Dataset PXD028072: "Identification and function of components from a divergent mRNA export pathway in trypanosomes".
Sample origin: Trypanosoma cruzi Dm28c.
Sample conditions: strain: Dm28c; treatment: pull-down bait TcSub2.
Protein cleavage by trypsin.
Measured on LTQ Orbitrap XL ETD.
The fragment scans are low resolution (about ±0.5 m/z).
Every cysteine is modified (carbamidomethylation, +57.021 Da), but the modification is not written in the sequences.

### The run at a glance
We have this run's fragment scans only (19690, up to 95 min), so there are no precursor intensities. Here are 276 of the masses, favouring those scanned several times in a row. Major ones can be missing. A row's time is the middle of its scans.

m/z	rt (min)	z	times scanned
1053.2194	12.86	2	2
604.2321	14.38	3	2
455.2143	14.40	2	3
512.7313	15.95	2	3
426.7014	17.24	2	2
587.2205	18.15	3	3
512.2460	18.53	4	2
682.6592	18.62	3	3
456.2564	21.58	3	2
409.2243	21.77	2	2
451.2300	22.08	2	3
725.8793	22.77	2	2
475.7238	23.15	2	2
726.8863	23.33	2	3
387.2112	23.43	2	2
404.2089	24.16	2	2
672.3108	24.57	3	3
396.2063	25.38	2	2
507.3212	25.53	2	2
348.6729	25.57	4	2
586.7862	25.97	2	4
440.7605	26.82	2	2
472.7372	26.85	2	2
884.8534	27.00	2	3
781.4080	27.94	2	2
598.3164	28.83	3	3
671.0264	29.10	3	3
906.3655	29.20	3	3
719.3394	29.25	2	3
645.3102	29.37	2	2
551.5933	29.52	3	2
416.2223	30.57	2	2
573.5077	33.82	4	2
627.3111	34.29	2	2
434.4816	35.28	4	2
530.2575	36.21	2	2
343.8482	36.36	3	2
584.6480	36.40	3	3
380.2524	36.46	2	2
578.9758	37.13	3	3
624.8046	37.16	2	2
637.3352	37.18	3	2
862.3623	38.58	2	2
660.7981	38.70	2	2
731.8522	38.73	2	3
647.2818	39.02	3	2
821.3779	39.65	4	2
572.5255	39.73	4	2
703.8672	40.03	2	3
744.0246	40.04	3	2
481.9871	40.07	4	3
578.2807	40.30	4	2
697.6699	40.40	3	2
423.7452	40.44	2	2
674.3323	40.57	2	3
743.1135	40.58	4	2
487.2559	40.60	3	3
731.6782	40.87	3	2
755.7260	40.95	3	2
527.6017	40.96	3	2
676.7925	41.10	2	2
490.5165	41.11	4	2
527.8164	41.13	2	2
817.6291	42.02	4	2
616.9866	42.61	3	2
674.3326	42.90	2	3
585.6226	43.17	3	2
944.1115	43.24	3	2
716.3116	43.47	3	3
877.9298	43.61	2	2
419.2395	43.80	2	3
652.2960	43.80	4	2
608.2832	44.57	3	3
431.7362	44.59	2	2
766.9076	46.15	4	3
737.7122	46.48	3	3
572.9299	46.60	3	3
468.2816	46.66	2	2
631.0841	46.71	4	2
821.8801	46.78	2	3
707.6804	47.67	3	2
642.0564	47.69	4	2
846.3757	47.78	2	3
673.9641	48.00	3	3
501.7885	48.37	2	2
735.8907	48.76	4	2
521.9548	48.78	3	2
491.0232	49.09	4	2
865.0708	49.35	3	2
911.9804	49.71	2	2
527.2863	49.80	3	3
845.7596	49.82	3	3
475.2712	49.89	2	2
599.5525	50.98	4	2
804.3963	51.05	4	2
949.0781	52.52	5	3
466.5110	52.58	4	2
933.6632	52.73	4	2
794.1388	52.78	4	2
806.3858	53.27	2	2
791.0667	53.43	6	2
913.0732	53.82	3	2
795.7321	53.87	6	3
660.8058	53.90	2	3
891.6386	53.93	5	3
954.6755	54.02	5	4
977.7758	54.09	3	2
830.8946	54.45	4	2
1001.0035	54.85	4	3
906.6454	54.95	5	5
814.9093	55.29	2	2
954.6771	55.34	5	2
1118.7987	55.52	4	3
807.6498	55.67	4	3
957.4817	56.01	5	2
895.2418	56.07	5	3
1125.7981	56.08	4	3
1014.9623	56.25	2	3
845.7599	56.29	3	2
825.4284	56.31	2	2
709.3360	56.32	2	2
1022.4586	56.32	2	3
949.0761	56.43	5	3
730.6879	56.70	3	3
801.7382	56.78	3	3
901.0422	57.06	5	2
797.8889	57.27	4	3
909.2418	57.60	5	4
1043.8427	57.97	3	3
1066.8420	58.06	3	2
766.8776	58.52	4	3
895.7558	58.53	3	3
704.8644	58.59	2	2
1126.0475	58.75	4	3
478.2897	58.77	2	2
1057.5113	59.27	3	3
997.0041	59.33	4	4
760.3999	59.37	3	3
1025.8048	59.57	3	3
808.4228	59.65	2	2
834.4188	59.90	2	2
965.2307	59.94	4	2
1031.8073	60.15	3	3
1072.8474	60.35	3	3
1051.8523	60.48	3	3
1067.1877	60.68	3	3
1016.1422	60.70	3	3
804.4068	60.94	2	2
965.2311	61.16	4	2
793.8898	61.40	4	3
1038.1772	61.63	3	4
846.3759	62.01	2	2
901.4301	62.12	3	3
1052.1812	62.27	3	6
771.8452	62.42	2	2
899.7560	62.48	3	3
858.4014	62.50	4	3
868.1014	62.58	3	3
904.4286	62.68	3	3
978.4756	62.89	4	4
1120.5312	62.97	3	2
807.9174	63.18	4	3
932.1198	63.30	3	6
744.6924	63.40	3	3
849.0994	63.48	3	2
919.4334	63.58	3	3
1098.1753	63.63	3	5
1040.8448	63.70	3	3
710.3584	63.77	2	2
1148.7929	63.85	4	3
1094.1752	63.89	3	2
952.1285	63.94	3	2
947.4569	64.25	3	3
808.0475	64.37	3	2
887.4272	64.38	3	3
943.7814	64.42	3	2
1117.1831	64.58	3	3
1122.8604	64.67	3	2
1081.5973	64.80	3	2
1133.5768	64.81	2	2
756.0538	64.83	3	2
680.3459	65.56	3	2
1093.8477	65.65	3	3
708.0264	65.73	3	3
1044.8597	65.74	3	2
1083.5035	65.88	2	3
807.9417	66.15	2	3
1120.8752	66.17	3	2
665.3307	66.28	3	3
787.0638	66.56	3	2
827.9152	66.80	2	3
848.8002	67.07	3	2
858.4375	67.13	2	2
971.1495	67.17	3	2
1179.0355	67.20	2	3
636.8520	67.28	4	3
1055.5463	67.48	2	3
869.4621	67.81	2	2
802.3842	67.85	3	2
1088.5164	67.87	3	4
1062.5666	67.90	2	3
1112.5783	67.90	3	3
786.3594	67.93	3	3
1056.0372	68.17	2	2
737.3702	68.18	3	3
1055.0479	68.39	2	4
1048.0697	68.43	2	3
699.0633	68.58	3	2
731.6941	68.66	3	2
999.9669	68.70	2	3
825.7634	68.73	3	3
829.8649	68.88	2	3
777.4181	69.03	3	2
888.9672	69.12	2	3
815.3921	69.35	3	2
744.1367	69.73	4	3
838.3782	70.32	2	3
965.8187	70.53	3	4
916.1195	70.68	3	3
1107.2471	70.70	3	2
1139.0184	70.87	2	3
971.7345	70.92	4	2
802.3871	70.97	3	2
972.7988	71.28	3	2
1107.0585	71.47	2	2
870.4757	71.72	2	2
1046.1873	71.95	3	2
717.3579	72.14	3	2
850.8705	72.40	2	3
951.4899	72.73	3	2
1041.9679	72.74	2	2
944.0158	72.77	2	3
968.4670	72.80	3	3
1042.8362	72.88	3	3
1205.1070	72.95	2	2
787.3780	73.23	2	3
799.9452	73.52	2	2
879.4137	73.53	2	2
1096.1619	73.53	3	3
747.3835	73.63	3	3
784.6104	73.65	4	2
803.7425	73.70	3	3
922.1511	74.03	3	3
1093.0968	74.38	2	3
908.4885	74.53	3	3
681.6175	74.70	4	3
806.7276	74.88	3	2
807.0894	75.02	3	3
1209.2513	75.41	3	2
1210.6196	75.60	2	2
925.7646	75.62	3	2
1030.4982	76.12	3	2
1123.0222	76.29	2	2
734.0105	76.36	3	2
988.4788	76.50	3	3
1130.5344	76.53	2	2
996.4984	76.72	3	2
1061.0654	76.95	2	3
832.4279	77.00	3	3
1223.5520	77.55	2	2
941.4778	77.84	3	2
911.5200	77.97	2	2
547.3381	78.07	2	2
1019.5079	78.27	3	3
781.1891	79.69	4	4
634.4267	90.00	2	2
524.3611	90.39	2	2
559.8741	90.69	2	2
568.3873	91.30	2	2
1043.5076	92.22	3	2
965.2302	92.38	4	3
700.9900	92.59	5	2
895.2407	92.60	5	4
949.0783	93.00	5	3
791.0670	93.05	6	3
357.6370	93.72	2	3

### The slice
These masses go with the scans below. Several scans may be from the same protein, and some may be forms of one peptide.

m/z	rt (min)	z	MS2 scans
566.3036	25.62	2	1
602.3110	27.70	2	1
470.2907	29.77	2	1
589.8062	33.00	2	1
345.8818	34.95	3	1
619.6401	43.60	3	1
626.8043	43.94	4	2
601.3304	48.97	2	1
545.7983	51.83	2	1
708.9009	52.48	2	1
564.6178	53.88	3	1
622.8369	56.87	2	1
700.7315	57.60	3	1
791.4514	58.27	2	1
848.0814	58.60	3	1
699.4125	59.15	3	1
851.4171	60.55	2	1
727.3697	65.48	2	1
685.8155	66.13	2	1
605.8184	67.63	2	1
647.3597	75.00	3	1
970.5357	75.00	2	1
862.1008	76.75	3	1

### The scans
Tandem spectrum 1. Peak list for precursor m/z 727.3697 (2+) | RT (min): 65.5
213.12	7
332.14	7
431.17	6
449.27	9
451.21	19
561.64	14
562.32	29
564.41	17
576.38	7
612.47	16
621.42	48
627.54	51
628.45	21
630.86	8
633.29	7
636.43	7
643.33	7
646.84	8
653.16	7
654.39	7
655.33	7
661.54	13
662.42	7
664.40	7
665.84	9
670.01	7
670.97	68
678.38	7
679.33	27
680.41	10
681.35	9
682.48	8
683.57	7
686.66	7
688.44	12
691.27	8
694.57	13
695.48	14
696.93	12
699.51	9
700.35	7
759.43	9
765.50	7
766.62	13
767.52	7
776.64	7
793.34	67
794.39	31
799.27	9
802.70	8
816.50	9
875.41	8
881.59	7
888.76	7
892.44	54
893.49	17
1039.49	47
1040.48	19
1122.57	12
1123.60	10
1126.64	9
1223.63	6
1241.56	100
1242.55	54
What each peak is: none made
Sequences that fit: unidentified

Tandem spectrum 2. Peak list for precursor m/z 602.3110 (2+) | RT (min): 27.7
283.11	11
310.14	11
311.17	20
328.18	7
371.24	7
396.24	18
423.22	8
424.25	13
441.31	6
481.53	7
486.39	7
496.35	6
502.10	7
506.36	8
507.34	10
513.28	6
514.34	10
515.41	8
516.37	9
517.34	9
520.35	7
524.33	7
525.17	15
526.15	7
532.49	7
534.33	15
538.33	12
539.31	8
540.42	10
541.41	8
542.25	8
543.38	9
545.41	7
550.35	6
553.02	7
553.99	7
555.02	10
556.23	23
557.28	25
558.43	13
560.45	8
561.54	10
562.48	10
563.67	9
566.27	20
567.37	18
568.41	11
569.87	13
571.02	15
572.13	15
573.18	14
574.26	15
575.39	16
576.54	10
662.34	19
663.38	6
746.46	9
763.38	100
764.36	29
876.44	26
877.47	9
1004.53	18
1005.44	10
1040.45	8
What each peak is: {"b4-H2O": 310.14, "b4-NH3": 311.17, "b4": 328.18, "b5-H2O": 423.22, "b5-NH3": 424.25, "b5": 441.31, "a6": 514.34, "b6-H2O": 524.33, "y4": 534.33, "y10^2": 538.33, "b6": 542.25, "y5": 662.34, "y5 13C": 663.38, "y6": 763.38, "y6 13C": 764.36, "y7": 876.44, "y7 13C": 877.47, "y9": 1004.53, "y9 13C": 1005.44, "b10-NH3": 1040.45}
Sequences that fit:
1. QAGAITQQQMK | confident

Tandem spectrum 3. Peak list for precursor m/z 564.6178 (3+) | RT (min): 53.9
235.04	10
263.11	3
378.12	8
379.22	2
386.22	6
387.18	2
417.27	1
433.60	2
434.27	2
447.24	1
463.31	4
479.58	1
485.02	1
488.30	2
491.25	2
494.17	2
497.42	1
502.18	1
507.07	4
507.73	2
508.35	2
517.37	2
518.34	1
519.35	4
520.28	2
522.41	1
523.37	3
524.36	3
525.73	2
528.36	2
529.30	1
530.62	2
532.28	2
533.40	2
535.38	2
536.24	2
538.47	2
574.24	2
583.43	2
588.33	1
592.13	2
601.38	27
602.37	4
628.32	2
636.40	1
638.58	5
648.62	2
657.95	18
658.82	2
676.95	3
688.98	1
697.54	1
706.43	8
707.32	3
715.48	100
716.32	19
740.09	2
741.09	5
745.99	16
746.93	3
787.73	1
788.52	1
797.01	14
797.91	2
What each peak is: {"a2": 235.04, "b2": 263.11, "b3": 378.12, "b3 13C": 379.22, "y4": 386.22, "y4 13C": 387.18, "b4": 491.25, "y5": 523.37, "y11^2": 601.38, "y12^2": 657.95, "y13^2": 715.48, "y14^2": 797.01}
Sequences that fit:
1. VYDLTSFTELHPGGR | confident

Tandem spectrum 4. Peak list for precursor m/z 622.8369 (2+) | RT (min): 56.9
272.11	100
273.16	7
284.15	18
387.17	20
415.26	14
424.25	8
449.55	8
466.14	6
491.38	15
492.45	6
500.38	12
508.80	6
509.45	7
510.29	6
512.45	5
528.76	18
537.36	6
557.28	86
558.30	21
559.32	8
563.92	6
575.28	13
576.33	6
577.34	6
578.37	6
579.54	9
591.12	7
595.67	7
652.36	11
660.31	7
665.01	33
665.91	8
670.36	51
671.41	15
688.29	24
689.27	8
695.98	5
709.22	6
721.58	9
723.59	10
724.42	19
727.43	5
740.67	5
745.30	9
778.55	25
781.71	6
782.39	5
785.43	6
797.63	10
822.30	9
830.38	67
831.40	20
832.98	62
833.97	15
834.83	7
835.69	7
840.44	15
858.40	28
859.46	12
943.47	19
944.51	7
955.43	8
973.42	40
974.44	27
What each peak is: {"y2": 272.11, "b3-H2O": 284.15, "y3": 387.17, "b4": 415.26, "y4": 500.38, "y9^2": 528.76, "y5": 557.28, "y5 13C": 558.30, "b5": 575.28, "b5 13C": 576.33, "y10^2": 579.54, "y6-H2O": 652.36, "a6": 660.31, "y6": 670.36, "y6 13C": 671.41, "b6": 688.29, "b6 13C": 689.27, "b7-H2O": 727.43, "b7": 745.30, "y7": 830.38, "y7 13C": 831.40, "b8-H2O": 840.44, "b8": 858.40, "b8 13C": 859.46, "y8": 943.47, "y8 13C": 944.51, "b9-H2O": 955.43, "b9": 973.42, "b9 13C": 974.44}
Sequences that fit:
1. STLLCIGLDPR | confident

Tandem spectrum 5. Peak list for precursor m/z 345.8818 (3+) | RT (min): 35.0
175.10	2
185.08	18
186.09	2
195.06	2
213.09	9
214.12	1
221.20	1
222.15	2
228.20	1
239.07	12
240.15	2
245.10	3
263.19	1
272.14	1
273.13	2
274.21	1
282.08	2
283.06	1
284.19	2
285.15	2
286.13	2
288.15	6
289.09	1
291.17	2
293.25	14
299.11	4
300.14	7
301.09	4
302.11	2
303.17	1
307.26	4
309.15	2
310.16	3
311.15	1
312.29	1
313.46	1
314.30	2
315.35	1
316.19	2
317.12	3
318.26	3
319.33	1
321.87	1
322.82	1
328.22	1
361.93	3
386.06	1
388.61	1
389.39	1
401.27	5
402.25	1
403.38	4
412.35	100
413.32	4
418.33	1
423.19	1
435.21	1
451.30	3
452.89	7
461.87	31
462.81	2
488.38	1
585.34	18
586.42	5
What each peak is: {"y1": 175.10, "a2": 185.08, "b2": 213.09, "y2": 288.15, "y5^2": 293.25, "b6^2": 318.26, "y3": 401.27, "y3 13C": 402.25, "y7^2": 412.35, "b4": 451.30, "y8^2": 461.87, "y5": 585.34, "y5 13C": 586.42}
Sequences that fit:
1. LVTHPSILR | confident

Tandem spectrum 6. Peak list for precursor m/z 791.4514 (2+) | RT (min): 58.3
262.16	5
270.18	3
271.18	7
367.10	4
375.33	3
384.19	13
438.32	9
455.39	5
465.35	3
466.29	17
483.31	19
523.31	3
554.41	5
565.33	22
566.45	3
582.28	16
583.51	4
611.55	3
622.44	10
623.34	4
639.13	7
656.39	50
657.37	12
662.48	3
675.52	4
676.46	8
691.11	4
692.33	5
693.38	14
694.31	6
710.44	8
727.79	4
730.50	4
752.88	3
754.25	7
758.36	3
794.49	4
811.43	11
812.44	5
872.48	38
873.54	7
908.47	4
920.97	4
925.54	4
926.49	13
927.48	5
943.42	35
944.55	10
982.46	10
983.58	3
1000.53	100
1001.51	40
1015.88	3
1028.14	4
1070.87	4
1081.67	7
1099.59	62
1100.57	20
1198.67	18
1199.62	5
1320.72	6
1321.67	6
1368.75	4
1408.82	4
What each peak is: {"y2": 262.16, "b3": 271.18, "b4-NH3": 367.10, "y3": 375.33, "b4": 384.19, "a5": 455.39, "b5-H2O": 465.35, "b5-NH3": 466.29, "b5": 483.31, "a6": 554.41, "b6-NH3": 565.33, "b6-NH3 13C": 566.45, "b6": 582.28, "b7-NH3": 622.44, "b7-NH3 13C": 623.34, "y6": 656.39, "y6 13C": 657.37, "b8-H2O": 692.33, "b8-NH3": 693.38, "b8-NH3 13C": 694.31, "b8": 710.44, "b9-NH3": 794.49, "b9": 811.43, "b9 13C": 812.44, "y8": 872.48, "y8 13C": 873.54, "b10-H2O": 908.47, "y9-H2O": 925.54, "b10": 926.49, "b10 13C": 927.48, "y9": 943.42, "y9 13C": 944.55, "y10-H2O": 982.46, "y10": 1000.53, "y10 13C": 1001.51, "y11-H2O": 1081.67, "y11": 1099.59, "y11 13C": 1100.57, "y12": 1198.67, "y12 13C": 1199.62, "b14": 1320.72, "y14": 1368.75}
Sequences that fit:
1. NVGLVVGATDPIALSR | confident

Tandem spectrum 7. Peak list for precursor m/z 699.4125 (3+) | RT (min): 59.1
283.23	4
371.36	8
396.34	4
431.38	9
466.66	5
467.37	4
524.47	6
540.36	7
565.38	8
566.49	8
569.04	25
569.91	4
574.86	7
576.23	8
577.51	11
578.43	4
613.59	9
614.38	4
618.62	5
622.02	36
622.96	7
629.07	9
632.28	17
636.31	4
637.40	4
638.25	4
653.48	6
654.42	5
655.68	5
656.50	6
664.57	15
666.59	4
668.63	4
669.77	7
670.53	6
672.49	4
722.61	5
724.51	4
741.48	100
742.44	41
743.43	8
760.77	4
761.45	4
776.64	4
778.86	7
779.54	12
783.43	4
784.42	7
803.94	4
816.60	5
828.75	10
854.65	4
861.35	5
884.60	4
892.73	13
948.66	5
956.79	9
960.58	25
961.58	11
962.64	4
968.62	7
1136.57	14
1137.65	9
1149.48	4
What each peak is: {"b8^2": 431.38, "b5": 540.36, "y11^2": 569.04, "y12^2": 618.62, "b12^2": 622.02, "b6": 653.48, "y14^2": 722.61, "y7": 741.48, "y7 13C": 742.44, "b15^2": 776.64, "y16^2": 828.75, "y8": 854.65, "y17^2": 892.73, "y18^2": 956.79, "b9": 960.58, "b9 13C": 961.58, "y9": 968.62, "y11": 1136.57, "y11 13C": 1137.65}
Sequences that fit:
1. ALQQVIAHVPANIPVVLDAK | confident

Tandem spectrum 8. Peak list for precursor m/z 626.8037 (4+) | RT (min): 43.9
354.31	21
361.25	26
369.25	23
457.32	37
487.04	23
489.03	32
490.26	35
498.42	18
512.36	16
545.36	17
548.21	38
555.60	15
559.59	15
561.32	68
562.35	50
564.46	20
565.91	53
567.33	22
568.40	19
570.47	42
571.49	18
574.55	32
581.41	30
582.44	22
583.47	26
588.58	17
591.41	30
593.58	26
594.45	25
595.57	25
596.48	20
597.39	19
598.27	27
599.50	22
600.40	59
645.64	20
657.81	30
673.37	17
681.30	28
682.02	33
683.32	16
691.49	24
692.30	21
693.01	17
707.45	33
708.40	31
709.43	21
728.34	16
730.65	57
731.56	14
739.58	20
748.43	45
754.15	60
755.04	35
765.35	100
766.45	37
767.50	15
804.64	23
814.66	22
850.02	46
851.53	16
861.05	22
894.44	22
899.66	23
What each peak is: {"y3-NH3": 369.25, "y4": 457.32, "y9^2": 489.03, "y5": 570.47, "y5 13C": 571.49, "y15^3": 574.55, "y17^3": 657.81, "y6": 707.45, "y19^3": 730.65, "y20^3": 754.15, "b14^2": 814.66, "b15^2": 850.02, "y15^2": 861.05, "b16^2": 899.66}
Sequences that fit:
1. DEAFAHLNREDDDVAVHIANPR | confident

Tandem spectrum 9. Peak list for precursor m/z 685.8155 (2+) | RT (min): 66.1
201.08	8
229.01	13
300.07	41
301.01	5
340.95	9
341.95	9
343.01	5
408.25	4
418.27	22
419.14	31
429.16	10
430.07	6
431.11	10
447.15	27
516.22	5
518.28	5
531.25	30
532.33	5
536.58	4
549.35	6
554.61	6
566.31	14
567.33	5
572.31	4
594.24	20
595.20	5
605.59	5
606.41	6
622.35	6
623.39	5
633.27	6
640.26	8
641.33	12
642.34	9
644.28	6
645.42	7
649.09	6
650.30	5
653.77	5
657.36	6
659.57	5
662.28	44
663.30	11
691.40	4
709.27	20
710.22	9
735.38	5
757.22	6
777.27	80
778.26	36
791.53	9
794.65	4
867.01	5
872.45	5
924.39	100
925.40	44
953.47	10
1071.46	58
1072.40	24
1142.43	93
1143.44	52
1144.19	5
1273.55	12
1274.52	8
What each peak is: {"a2": 201.08, "b2": 229.01, "b3": 300.07, "y3": 418.27, "a4": 419.14, "b4-H2O": 429.16, "b4": 447.15, "y4": 531.25, "y4 13C": 532.33, "b5": 594.24, "b5 13C": 595.20, "y5-H2O": 644.28, "y5": 662.28, "y5 13C": 663.30, "b6-H2O": 691.40, "b6": 709.27, "b6 13C": 710.22, "y6": 777.27, "y6 13C": 778.26, "y7": 924.39, "y7 13C": 925.40, "b8": 953.47, "y8": 1071.46, "y8 13C": 1072.40, "y9": 1142.43, "y9 13C": 1143.44, "y10": 1273.55, "y10 13C": 1274.52}
Sequences that fit:
1. PMAFFDMLNER | confident

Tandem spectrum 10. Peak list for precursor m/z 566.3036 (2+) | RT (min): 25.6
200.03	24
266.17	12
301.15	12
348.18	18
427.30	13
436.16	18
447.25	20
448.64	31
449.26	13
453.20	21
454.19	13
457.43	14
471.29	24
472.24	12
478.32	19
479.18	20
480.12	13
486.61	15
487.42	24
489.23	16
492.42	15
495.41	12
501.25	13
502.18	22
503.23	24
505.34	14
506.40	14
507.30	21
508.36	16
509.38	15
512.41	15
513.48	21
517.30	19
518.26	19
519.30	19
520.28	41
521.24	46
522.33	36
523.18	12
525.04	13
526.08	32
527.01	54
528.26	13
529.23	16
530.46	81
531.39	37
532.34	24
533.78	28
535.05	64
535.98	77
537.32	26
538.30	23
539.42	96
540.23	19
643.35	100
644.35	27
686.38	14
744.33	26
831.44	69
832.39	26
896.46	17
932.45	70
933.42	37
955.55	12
What each peak is: {"b2": 200.03, "b3": 301.15, "y3": 348.18, "y4": 447.25, "b5": 489.23, "y5-H2O": 528.26, "y5-NH3": 529.23, "y6": 643.35, "y6 13C": 644.35, "y7": 744.33, "y8": 831.44, "y8 13C": 832.39, "y9": 932.45, "y9 13C": 933.42}
Sequences that fit:
1. AQTSTPVVNSK | confident

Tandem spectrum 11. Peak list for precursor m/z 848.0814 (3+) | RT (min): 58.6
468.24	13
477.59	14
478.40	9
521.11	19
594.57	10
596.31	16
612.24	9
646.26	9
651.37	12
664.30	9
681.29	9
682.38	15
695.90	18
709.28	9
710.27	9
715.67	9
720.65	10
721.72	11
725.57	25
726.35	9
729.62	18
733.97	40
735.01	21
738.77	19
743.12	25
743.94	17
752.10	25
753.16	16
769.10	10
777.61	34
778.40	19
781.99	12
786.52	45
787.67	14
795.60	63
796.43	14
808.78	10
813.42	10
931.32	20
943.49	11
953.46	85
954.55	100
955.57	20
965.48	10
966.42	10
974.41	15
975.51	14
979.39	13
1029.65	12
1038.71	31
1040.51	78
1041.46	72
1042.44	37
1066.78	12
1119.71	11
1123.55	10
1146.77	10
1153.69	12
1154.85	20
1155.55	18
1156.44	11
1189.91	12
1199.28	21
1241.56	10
What each peak is: {"y4": 468.24, "b12^2": 594.57, "y5": 596.31, "b7-H2O": 664.30, "b7": 682.38, "y6": 709.28, "b15^2": 752.10, "b16-H2O^2": 786.52, "b16^2": 795.60, "y17^2": 931.32, "y8": 953.46, "y18^2 or b19^2": 974.41, "y9": 1040.51, "b21^2": 1119.71, "y10": 1153.69}
Sequences that fit:
1. AHAITTSPYMGGDSLSPFLQYASK | confident

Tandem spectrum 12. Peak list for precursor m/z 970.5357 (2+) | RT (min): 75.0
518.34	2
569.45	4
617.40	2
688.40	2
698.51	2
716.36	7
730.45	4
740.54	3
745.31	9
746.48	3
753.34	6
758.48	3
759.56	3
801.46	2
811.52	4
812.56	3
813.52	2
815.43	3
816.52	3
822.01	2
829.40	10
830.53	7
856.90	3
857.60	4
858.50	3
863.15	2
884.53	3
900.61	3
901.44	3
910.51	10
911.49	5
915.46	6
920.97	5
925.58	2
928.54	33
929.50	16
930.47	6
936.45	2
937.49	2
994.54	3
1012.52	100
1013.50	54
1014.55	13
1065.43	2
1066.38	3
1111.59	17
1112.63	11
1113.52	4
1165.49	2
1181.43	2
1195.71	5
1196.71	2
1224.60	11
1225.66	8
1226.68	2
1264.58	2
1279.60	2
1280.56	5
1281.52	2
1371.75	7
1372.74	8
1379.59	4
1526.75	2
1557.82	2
What each peak is: {"y6": 617.40, "b6": 716.36, "y8": 745.31, "y8 13C": 746.48, "a7": 801.46, "b7-H2O": 811.52, "b7": 829.40, "a8": 900.61, "b8-H2O": 910.51, "y10": 915.46, "b8": 928.54, "b8 13C": 929.50, "y11-H2O": 994.54, "y11": 1012.52, "y11 13C": 1013.50, "y12": 1111.59, "y12 13C": 1112.63, "b11": 1195.71, "b11 13C": 1196.71, "y13": 1224.60, "y13 13C": 1225.66, "y14": 1371.75, "y15": 1557.82}
Sequences that fit:
1. APTLWFLVPGIGAQGGDLK | confident

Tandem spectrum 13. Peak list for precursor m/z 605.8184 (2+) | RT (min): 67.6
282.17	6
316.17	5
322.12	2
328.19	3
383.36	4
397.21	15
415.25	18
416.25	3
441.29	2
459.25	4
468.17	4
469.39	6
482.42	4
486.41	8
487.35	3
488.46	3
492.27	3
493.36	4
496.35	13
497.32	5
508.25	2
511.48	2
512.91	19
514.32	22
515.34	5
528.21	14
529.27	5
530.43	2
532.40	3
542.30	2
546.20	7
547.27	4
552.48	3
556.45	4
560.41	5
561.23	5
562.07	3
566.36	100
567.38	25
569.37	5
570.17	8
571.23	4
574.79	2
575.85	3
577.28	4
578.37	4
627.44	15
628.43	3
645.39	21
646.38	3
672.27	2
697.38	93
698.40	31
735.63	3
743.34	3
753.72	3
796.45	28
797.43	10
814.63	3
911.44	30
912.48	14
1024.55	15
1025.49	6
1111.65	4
What each peak is: {"b3-H2O": 282.17, "y2": 322.12, "b4-H2O": 397.21, "b4": 415.25, "b4 13C": 416.25, "y3": 469.39, "b5-H2O": 496.35, "b5-H2O 13C": 497.32, "y8^2": 512.91, "b5": 514.32, "b5 13C": 515.34, "y4": 566.36, "y4 13C": 567.38, "b6-H2O": 627.44, "b6-H2O 13C": 628.43, "b6": 645.39, "b6 13C": 646.38, "y5": 697.38, "y5 13C": 698.40, "y6": 796.45, "y6 13C": 797.43, "y7": 911.44, "y7 13C": 912.48, "y8": 1024.55, "y8 13C": 1025.49, "y9": 1111.65}
Sequences that fit:
1. VSLDVMPFFR | confident

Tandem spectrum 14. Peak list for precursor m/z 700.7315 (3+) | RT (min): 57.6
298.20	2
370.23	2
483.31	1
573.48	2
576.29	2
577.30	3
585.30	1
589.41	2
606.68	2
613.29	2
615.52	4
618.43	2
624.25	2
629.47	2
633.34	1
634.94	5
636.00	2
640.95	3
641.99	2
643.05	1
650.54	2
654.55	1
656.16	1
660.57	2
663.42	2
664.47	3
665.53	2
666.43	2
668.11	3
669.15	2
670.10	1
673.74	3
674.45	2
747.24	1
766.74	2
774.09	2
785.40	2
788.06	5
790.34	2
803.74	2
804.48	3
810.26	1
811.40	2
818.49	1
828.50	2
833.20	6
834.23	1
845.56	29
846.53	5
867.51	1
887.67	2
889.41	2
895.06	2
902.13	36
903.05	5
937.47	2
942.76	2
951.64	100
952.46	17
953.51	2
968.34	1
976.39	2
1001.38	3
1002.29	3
What each peak is: {"y15^2": 788.06, "y16^2": 845.56, "y17^2": 902.13, "y18^2": 951.64, "y19^2": 1001.38}
Sequences that fit:
1. VVVIDDIVTTGGTKLEAIEK | confident

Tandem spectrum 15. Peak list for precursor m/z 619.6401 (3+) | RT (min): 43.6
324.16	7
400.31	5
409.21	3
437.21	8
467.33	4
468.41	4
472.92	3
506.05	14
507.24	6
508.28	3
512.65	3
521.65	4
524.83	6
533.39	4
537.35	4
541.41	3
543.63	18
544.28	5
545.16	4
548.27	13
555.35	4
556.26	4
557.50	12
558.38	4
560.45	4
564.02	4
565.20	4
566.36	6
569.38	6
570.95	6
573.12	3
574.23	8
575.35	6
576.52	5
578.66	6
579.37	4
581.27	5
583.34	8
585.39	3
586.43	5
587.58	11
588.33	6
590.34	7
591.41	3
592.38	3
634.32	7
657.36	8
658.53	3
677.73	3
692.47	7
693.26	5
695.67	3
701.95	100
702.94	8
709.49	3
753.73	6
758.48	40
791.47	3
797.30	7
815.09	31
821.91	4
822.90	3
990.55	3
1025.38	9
What each peak is: {"y14^3": 506.05, "y15^3": 543.63, "y11-H2O^2": 548.27, "y11^2": 557.50, "y13^2": 701.95, "y14^2": 758.48, "y15^2": 815.09, "y10-NH3": 1025.38}
Sequences that fit:
1. EVLLCEAGTDATLAHEK | probable

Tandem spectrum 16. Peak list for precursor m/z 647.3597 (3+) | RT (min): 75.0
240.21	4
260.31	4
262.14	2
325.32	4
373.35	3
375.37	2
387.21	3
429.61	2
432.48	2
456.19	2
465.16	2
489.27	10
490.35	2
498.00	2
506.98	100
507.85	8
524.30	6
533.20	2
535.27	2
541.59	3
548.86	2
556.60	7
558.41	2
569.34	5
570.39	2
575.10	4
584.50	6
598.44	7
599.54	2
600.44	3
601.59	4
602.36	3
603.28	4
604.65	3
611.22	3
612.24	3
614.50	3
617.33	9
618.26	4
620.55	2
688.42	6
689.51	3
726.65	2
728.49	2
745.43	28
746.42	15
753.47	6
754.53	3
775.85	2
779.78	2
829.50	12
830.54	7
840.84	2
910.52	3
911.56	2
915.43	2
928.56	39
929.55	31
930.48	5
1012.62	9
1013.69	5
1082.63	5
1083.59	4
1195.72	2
The same neutral mass as scan 12, at another charge and at about the same time. Shared peaks include scan 12's b7, b8, b11, y6, y8, y10 and y11.
What each peak is: {"y2": 260.31, "y3": 375.37, "y5": 489.27, "y5 13C": 490.35, "y11^2": 506.98, "b5": 569.34, "b5 13C": 570.39, "b11^2": 598.44, "y6": 617.33, "y6 13C": 618.26, "y7": 688.42, "y7 13C": 689.51, "y8": 745.43, "y8 13C": 746.42, "b7": 829.50, "b7 13C": 830.54, "b8-H2O": 910.52, "y10": 915.43, "b8": 928.56, "y11": 1012.62, "y11 13C": 1013.69, "b10": 1082.63, "b11": 1195.72}
Sequences that fit:
1. APTLWFLVPGIGAQGGDLK | confident

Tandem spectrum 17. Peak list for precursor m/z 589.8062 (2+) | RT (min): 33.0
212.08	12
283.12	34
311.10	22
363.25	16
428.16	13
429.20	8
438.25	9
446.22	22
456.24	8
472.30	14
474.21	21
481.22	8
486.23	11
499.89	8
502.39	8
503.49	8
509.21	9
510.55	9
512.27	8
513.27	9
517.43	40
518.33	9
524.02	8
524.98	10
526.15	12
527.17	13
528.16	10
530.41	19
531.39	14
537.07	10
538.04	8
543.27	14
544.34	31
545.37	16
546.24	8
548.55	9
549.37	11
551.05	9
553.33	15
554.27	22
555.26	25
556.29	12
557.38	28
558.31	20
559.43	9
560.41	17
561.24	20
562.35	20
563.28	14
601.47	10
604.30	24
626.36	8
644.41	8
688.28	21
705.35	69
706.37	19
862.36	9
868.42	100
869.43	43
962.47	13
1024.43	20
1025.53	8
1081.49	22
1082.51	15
What each peak is: {"b3": 212.08, "a4": 283.12, "b4": 311.10, "y4": 446.22, "b5-H2O": 456.24, "b5": 474.21, "y5": 517.43, "y5 13C": 518.33, "y6": 604.30, "y7-NH3": 688.28, "y7": 705.35, "y7 13C": 706.37, "b9": 862.36, "y8": 868.42, "y8 13C": 869.43, "y10": 1024.43, "y10 13C": 1025.53, "y11": 1081.49, "y11 13C": 1082.51}
Sequences that fit:
1. PGGVYTSAEVAK | confident

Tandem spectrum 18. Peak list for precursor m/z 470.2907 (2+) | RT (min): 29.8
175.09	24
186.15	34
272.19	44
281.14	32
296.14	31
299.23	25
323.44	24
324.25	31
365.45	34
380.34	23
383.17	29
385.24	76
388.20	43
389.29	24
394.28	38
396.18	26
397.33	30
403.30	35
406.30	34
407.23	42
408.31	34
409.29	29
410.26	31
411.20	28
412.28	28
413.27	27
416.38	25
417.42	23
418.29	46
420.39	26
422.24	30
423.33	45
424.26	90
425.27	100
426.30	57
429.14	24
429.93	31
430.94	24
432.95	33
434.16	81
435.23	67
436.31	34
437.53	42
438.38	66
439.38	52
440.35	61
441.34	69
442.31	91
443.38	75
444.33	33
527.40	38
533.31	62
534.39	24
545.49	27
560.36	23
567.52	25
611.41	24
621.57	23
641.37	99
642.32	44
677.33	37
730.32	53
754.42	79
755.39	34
What each peak is: {"y1": 175.09, "b2": 186.15, "y2": 272.19, "b3": 299.23, "y3": 385.24, "b4-NH3": 396.18, "y5": 527.40, "y6": 641.37, "y6 13C": 642.32, "y7": 754.42, "y7 13C": 755.39}
Sequences that fit:
1. GKINAALPR | probable

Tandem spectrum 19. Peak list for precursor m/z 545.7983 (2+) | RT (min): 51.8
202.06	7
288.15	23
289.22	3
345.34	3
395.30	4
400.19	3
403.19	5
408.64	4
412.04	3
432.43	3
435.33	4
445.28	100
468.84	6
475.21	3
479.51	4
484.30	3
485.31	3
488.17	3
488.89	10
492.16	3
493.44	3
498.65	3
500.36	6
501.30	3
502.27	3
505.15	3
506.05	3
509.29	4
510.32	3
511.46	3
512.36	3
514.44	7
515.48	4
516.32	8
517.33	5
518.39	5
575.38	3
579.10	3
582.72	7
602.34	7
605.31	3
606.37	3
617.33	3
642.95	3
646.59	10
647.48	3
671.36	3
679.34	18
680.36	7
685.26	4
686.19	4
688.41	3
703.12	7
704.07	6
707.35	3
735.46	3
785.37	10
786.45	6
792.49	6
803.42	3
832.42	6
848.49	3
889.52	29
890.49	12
What each peak is: {"b2": 202.06, "y2": 288.15, "y3": 403.19, "y7^2": 445.28, "y8^2": 488.89, "y4": 516.32, "b5": 575.38, "b6-NH3": 671.36, "y5": 679.34, "y5 13C": 680.36, "b6": 688.41, "b7-H2O": 785.37, "b7-H2O 13C": 786.45, "y6": 792.49, "b7": 803.42, "y7": 889.52, "y7 13C": 890.49}
Sequences that fit:
1. NSPIYLDLR | confident

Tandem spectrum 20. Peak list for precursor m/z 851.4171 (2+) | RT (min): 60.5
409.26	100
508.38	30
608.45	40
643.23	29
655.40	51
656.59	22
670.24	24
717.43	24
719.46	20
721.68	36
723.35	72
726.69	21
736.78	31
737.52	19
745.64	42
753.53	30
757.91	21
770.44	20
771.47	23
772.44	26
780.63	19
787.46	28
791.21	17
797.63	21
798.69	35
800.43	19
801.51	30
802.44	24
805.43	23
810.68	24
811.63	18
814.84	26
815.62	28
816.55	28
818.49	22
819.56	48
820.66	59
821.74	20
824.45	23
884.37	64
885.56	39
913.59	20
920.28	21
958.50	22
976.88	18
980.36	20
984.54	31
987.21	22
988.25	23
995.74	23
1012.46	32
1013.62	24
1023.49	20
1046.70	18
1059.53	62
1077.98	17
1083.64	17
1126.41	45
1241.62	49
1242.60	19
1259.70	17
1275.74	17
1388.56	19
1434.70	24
What each peak is: {"y3": 409.26, "y4": 508.38, "y5": 655.40, "y5 13C": 656.59, "y12^2": 745.64, "y6": 770.44, "b7-H2O": 800.43, "b7": 818.49, "y7": 884.37, "y7 13C": 885.56, "y8": 1012.46, "y8 13C": 1013.62, "y9": 1126.41, "y10": 1241.62, "y10 13C": 1242.60, "b11-H2O": 1275.74, "y11": 1388.56}
Sequences that fit:
1. VLTFDNQNDFVSFR | confident

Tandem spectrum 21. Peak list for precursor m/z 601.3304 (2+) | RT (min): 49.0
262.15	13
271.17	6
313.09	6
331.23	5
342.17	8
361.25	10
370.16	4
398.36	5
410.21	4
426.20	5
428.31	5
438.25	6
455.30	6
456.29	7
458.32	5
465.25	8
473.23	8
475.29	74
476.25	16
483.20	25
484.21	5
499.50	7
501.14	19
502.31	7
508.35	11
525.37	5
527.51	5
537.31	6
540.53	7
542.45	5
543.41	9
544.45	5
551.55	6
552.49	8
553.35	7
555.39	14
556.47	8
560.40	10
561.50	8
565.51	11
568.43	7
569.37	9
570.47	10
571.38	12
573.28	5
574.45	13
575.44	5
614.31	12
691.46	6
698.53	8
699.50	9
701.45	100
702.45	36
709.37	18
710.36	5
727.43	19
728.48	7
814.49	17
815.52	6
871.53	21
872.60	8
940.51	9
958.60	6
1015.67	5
What each peak is: {"y2": 262.15, "b4-H2O": 313.09, "b4": 331.23, "y3": 361.25, "b5-H2O": 370.16, "y4-NH3": 458.32, "a6": 473.23, "y4": 475.29, "y4 13C": 476.25, "b6-H2O": 483.20, "b6-H2O 13C": 484.21, "b6": 501.14, "b6 13C": 502.31, "y10^2": 508.35, "y5-NH3": 571.38, "b7": 614.31, "y6": 701.45, "y6 13C": 702.45, "b8-H2O": 709.37, "b8-H2O 13C": 710.36, "b8": 727.43, "b8 13C": 728.48, "y7": 814.49, "y7 13C": 815.52, "y8": 871.53, "y8 13C": 872.60, "b10": 940.51, "y9": 958.60, "y10": 1015.67}
Sequences that fit:
1. ADGSGLLINVSR | confident

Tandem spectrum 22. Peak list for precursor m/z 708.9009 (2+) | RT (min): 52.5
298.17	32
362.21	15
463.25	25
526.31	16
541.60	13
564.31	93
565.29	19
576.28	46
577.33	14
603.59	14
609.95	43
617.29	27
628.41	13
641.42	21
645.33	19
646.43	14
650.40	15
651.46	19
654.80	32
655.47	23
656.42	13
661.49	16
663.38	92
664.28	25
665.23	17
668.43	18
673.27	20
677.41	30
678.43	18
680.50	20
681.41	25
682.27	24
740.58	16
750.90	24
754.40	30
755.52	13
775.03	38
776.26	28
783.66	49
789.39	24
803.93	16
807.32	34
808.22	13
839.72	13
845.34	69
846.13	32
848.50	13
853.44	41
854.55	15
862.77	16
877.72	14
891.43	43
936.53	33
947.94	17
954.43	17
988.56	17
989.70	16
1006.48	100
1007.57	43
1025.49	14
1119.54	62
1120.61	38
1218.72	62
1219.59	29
What each peak is: {"b3": 298.17, "y4": 362.21, "y5": 463.25, "b5": 526.31, "y6": 564.31, "y6 13C": 565.29, "y12^2": 609.95, "b6": 641.42, "y7-H2O": 645.33, "y7": 663.38, "y7 13C": 664.28, "b7": 754.40, "b7 13C": 755.52, "b8": 853.44, "b8 13C": 854.55, "y9": 891.43, "b9-H2O": 936.53, "b9": 954.43, "y10": 1006.48, "y10 13C": 1007.57, "y11": 1119.54, "y11 13C": 1120.61, "y12": 1218.72, "y12 13C": 1219.59}
Sequences that fit:
1. VVVIDDIVTTGGTK | confident

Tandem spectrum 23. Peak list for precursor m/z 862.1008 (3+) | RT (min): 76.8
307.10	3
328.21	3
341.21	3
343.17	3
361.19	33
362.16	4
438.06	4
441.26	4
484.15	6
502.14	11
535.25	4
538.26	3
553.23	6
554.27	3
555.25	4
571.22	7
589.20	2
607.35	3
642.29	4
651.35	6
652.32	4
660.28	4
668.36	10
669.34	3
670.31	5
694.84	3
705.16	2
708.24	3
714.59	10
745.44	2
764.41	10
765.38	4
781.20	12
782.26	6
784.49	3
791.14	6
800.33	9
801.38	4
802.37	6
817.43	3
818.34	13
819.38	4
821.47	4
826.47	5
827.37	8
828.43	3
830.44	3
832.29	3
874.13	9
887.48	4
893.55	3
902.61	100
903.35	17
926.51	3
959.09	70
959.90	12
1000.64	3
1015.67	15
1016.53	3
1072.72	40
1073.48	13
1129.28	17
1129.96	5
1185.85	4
What each peak is: {"b3": 328.21, "b4": 441.26, "b5-NH3": 538.26, "b5": 555.25, "b6-NH3": 651.35, "b6": 668.36, "b6 13C": 669.34, "y13^2": 694.84, "y14^2": 745.44, "b7-NH3": 764.41, "y15^2": 781.20, "y17^2": 874.13, "y18^2": 902.61, "y9": 926.51, "y19^2": 959.09, "y20^2": 1015.67, "y21^2": 1072.72, "y22^2": 1129.28, "y23^2": 1185.85}
Sequences that fit:
1. DVLLNLIGADATDAFEAVQHSDAAK | probable

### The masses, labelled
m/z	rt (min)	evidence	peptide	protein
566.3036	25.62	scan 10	AQTSTPVVNSK	Putative retrotransposon hot spot (RHS) protein (A0A2V2UZI2)
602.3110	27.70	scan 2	QAGAITQQQMK	Orotidine 5'-phosphate decarboxylase (A0A2V2UPW3)
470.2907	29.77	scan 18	GKINAALPR	Putative retrotransposon hot spot (RHS) protein (A0A2V2UZI2)
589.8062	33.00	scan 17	PGGVYTSAEVAK	Putative cytochrome b-domain protein (A0A2V2VBH8)
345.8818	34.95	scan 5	LVTHPSILR	Orotidine 5'-phosphate decarboxylase (A0A2V2UPW3)
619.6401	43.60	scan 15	EVLLCEAGTDATLAHEK	Putative cytochrome b-domain protein (A0A2V2VBH8)
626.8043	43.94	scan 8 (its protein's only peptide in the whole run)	DEAFAHLNREDDDVAVHIANPR	phenylalanine--tRNA ligase (V5DHA5) (rests on one peptide)
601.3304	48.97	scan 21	ADGSGLLINVSR	Orotidine 5'-phosphate decarboxylase (A0A2V2UPW3)
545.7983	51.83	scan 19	NSPIYLDLR	Orotidine 5'-phosphate decarboxylase (A0A2V2UPW3)
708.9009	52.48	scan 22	VVVIDDIVTTGGTK	Orotidine 5'-phosphate decarboxylase (A0A2V2UPW3)
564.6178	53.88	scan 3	VYDLTSFTELHPGGR	Putative cytochrome b-domain protein (A0A2V2VBH8)
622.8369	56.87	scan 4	STLLCIGLDPR	Orotidine 5'-phosphate decarboxylase (A0A2V2UPW3)
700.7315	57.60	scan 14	VVVIDDIVTTGGTKLEAIEK	Orotidine 5'-phosphate decarboxylase (A0A2V2UPW3)
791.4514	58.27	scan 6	NVGLVVGATDPIALSR	Orotidine 5'-phosphate decarboxylase (A0A2V2UPW3)
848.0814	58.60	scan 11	AHAITTSPYMGGDSLSPFLQYASK	Orotidine 5'-phosphate decarboxylase (A0A2V2UPW3)
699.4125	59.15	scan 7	ALQQVIAHVPANIPVVLDAK	Orotidine 5'-phosphate decarboxylase (A0A2V2UPW3)
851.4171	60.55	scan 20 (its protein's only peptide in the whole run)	VLTFDNQNDFVSFR	U3 small nuclear ribonucleoprotein (SnRNP) (V5BYY7) (rests on one peptide)
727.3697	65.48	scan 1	unknown	-
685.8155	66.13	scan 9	PMAFFDMLNER	Orotidine 5'-phosphate decarboxylase (A0A2V2UPW3)
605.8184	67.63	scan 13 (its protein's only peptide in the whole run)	VSLDVMPFFR	Oxidoreductase (V5B1P3) (rests on one peptide)
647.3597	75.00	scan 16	APTLWFLVPGIGAQGGDLK	Orotidine 5'-phosphate decarboxylase (A0A2V2UPW3)
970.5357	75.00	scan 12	APTLWFLVPGIGAQGGDLK	Orotidine 5'-phosphate decarboxylase (A0A2V2UPW3)
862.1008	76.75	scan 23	DVLLNLIGADATDAFEAVQHSDAAK	Putative cytochrome b-domain protein (A0A2V2VBH8)

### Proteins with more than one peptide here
- Scans 2, 4, 5, 6, 7, 9, 11, 12, 14, 16, 19, 21 and 22: 12 peptides of Orotidine 5'-phosphate decarboxylase (C4B63_134g37, A0A2V2UPW3). These scans cover residues 2-12, 15-25, 67-86, 107-130, 173-188, 193-211, 220-231, 285-293, 295-303, 369-388 and 435-445 of its 458 residues.
- Scans 3, 15, 17 and 23: 4 peptides of Putative cytochrome b-domain protein (C4B63_34g372, A0A2V2VBH8). These scans cover residues 2-13, 43-67 and 113-144 of its 223 residues.
- Scans 10 and 18: 2 peptides of Putative retrotransposon hot spot (RHS) protein (C4B63_87g143, A0A2V2UZI2). These scans cover residues 160-179 of its 425 residues.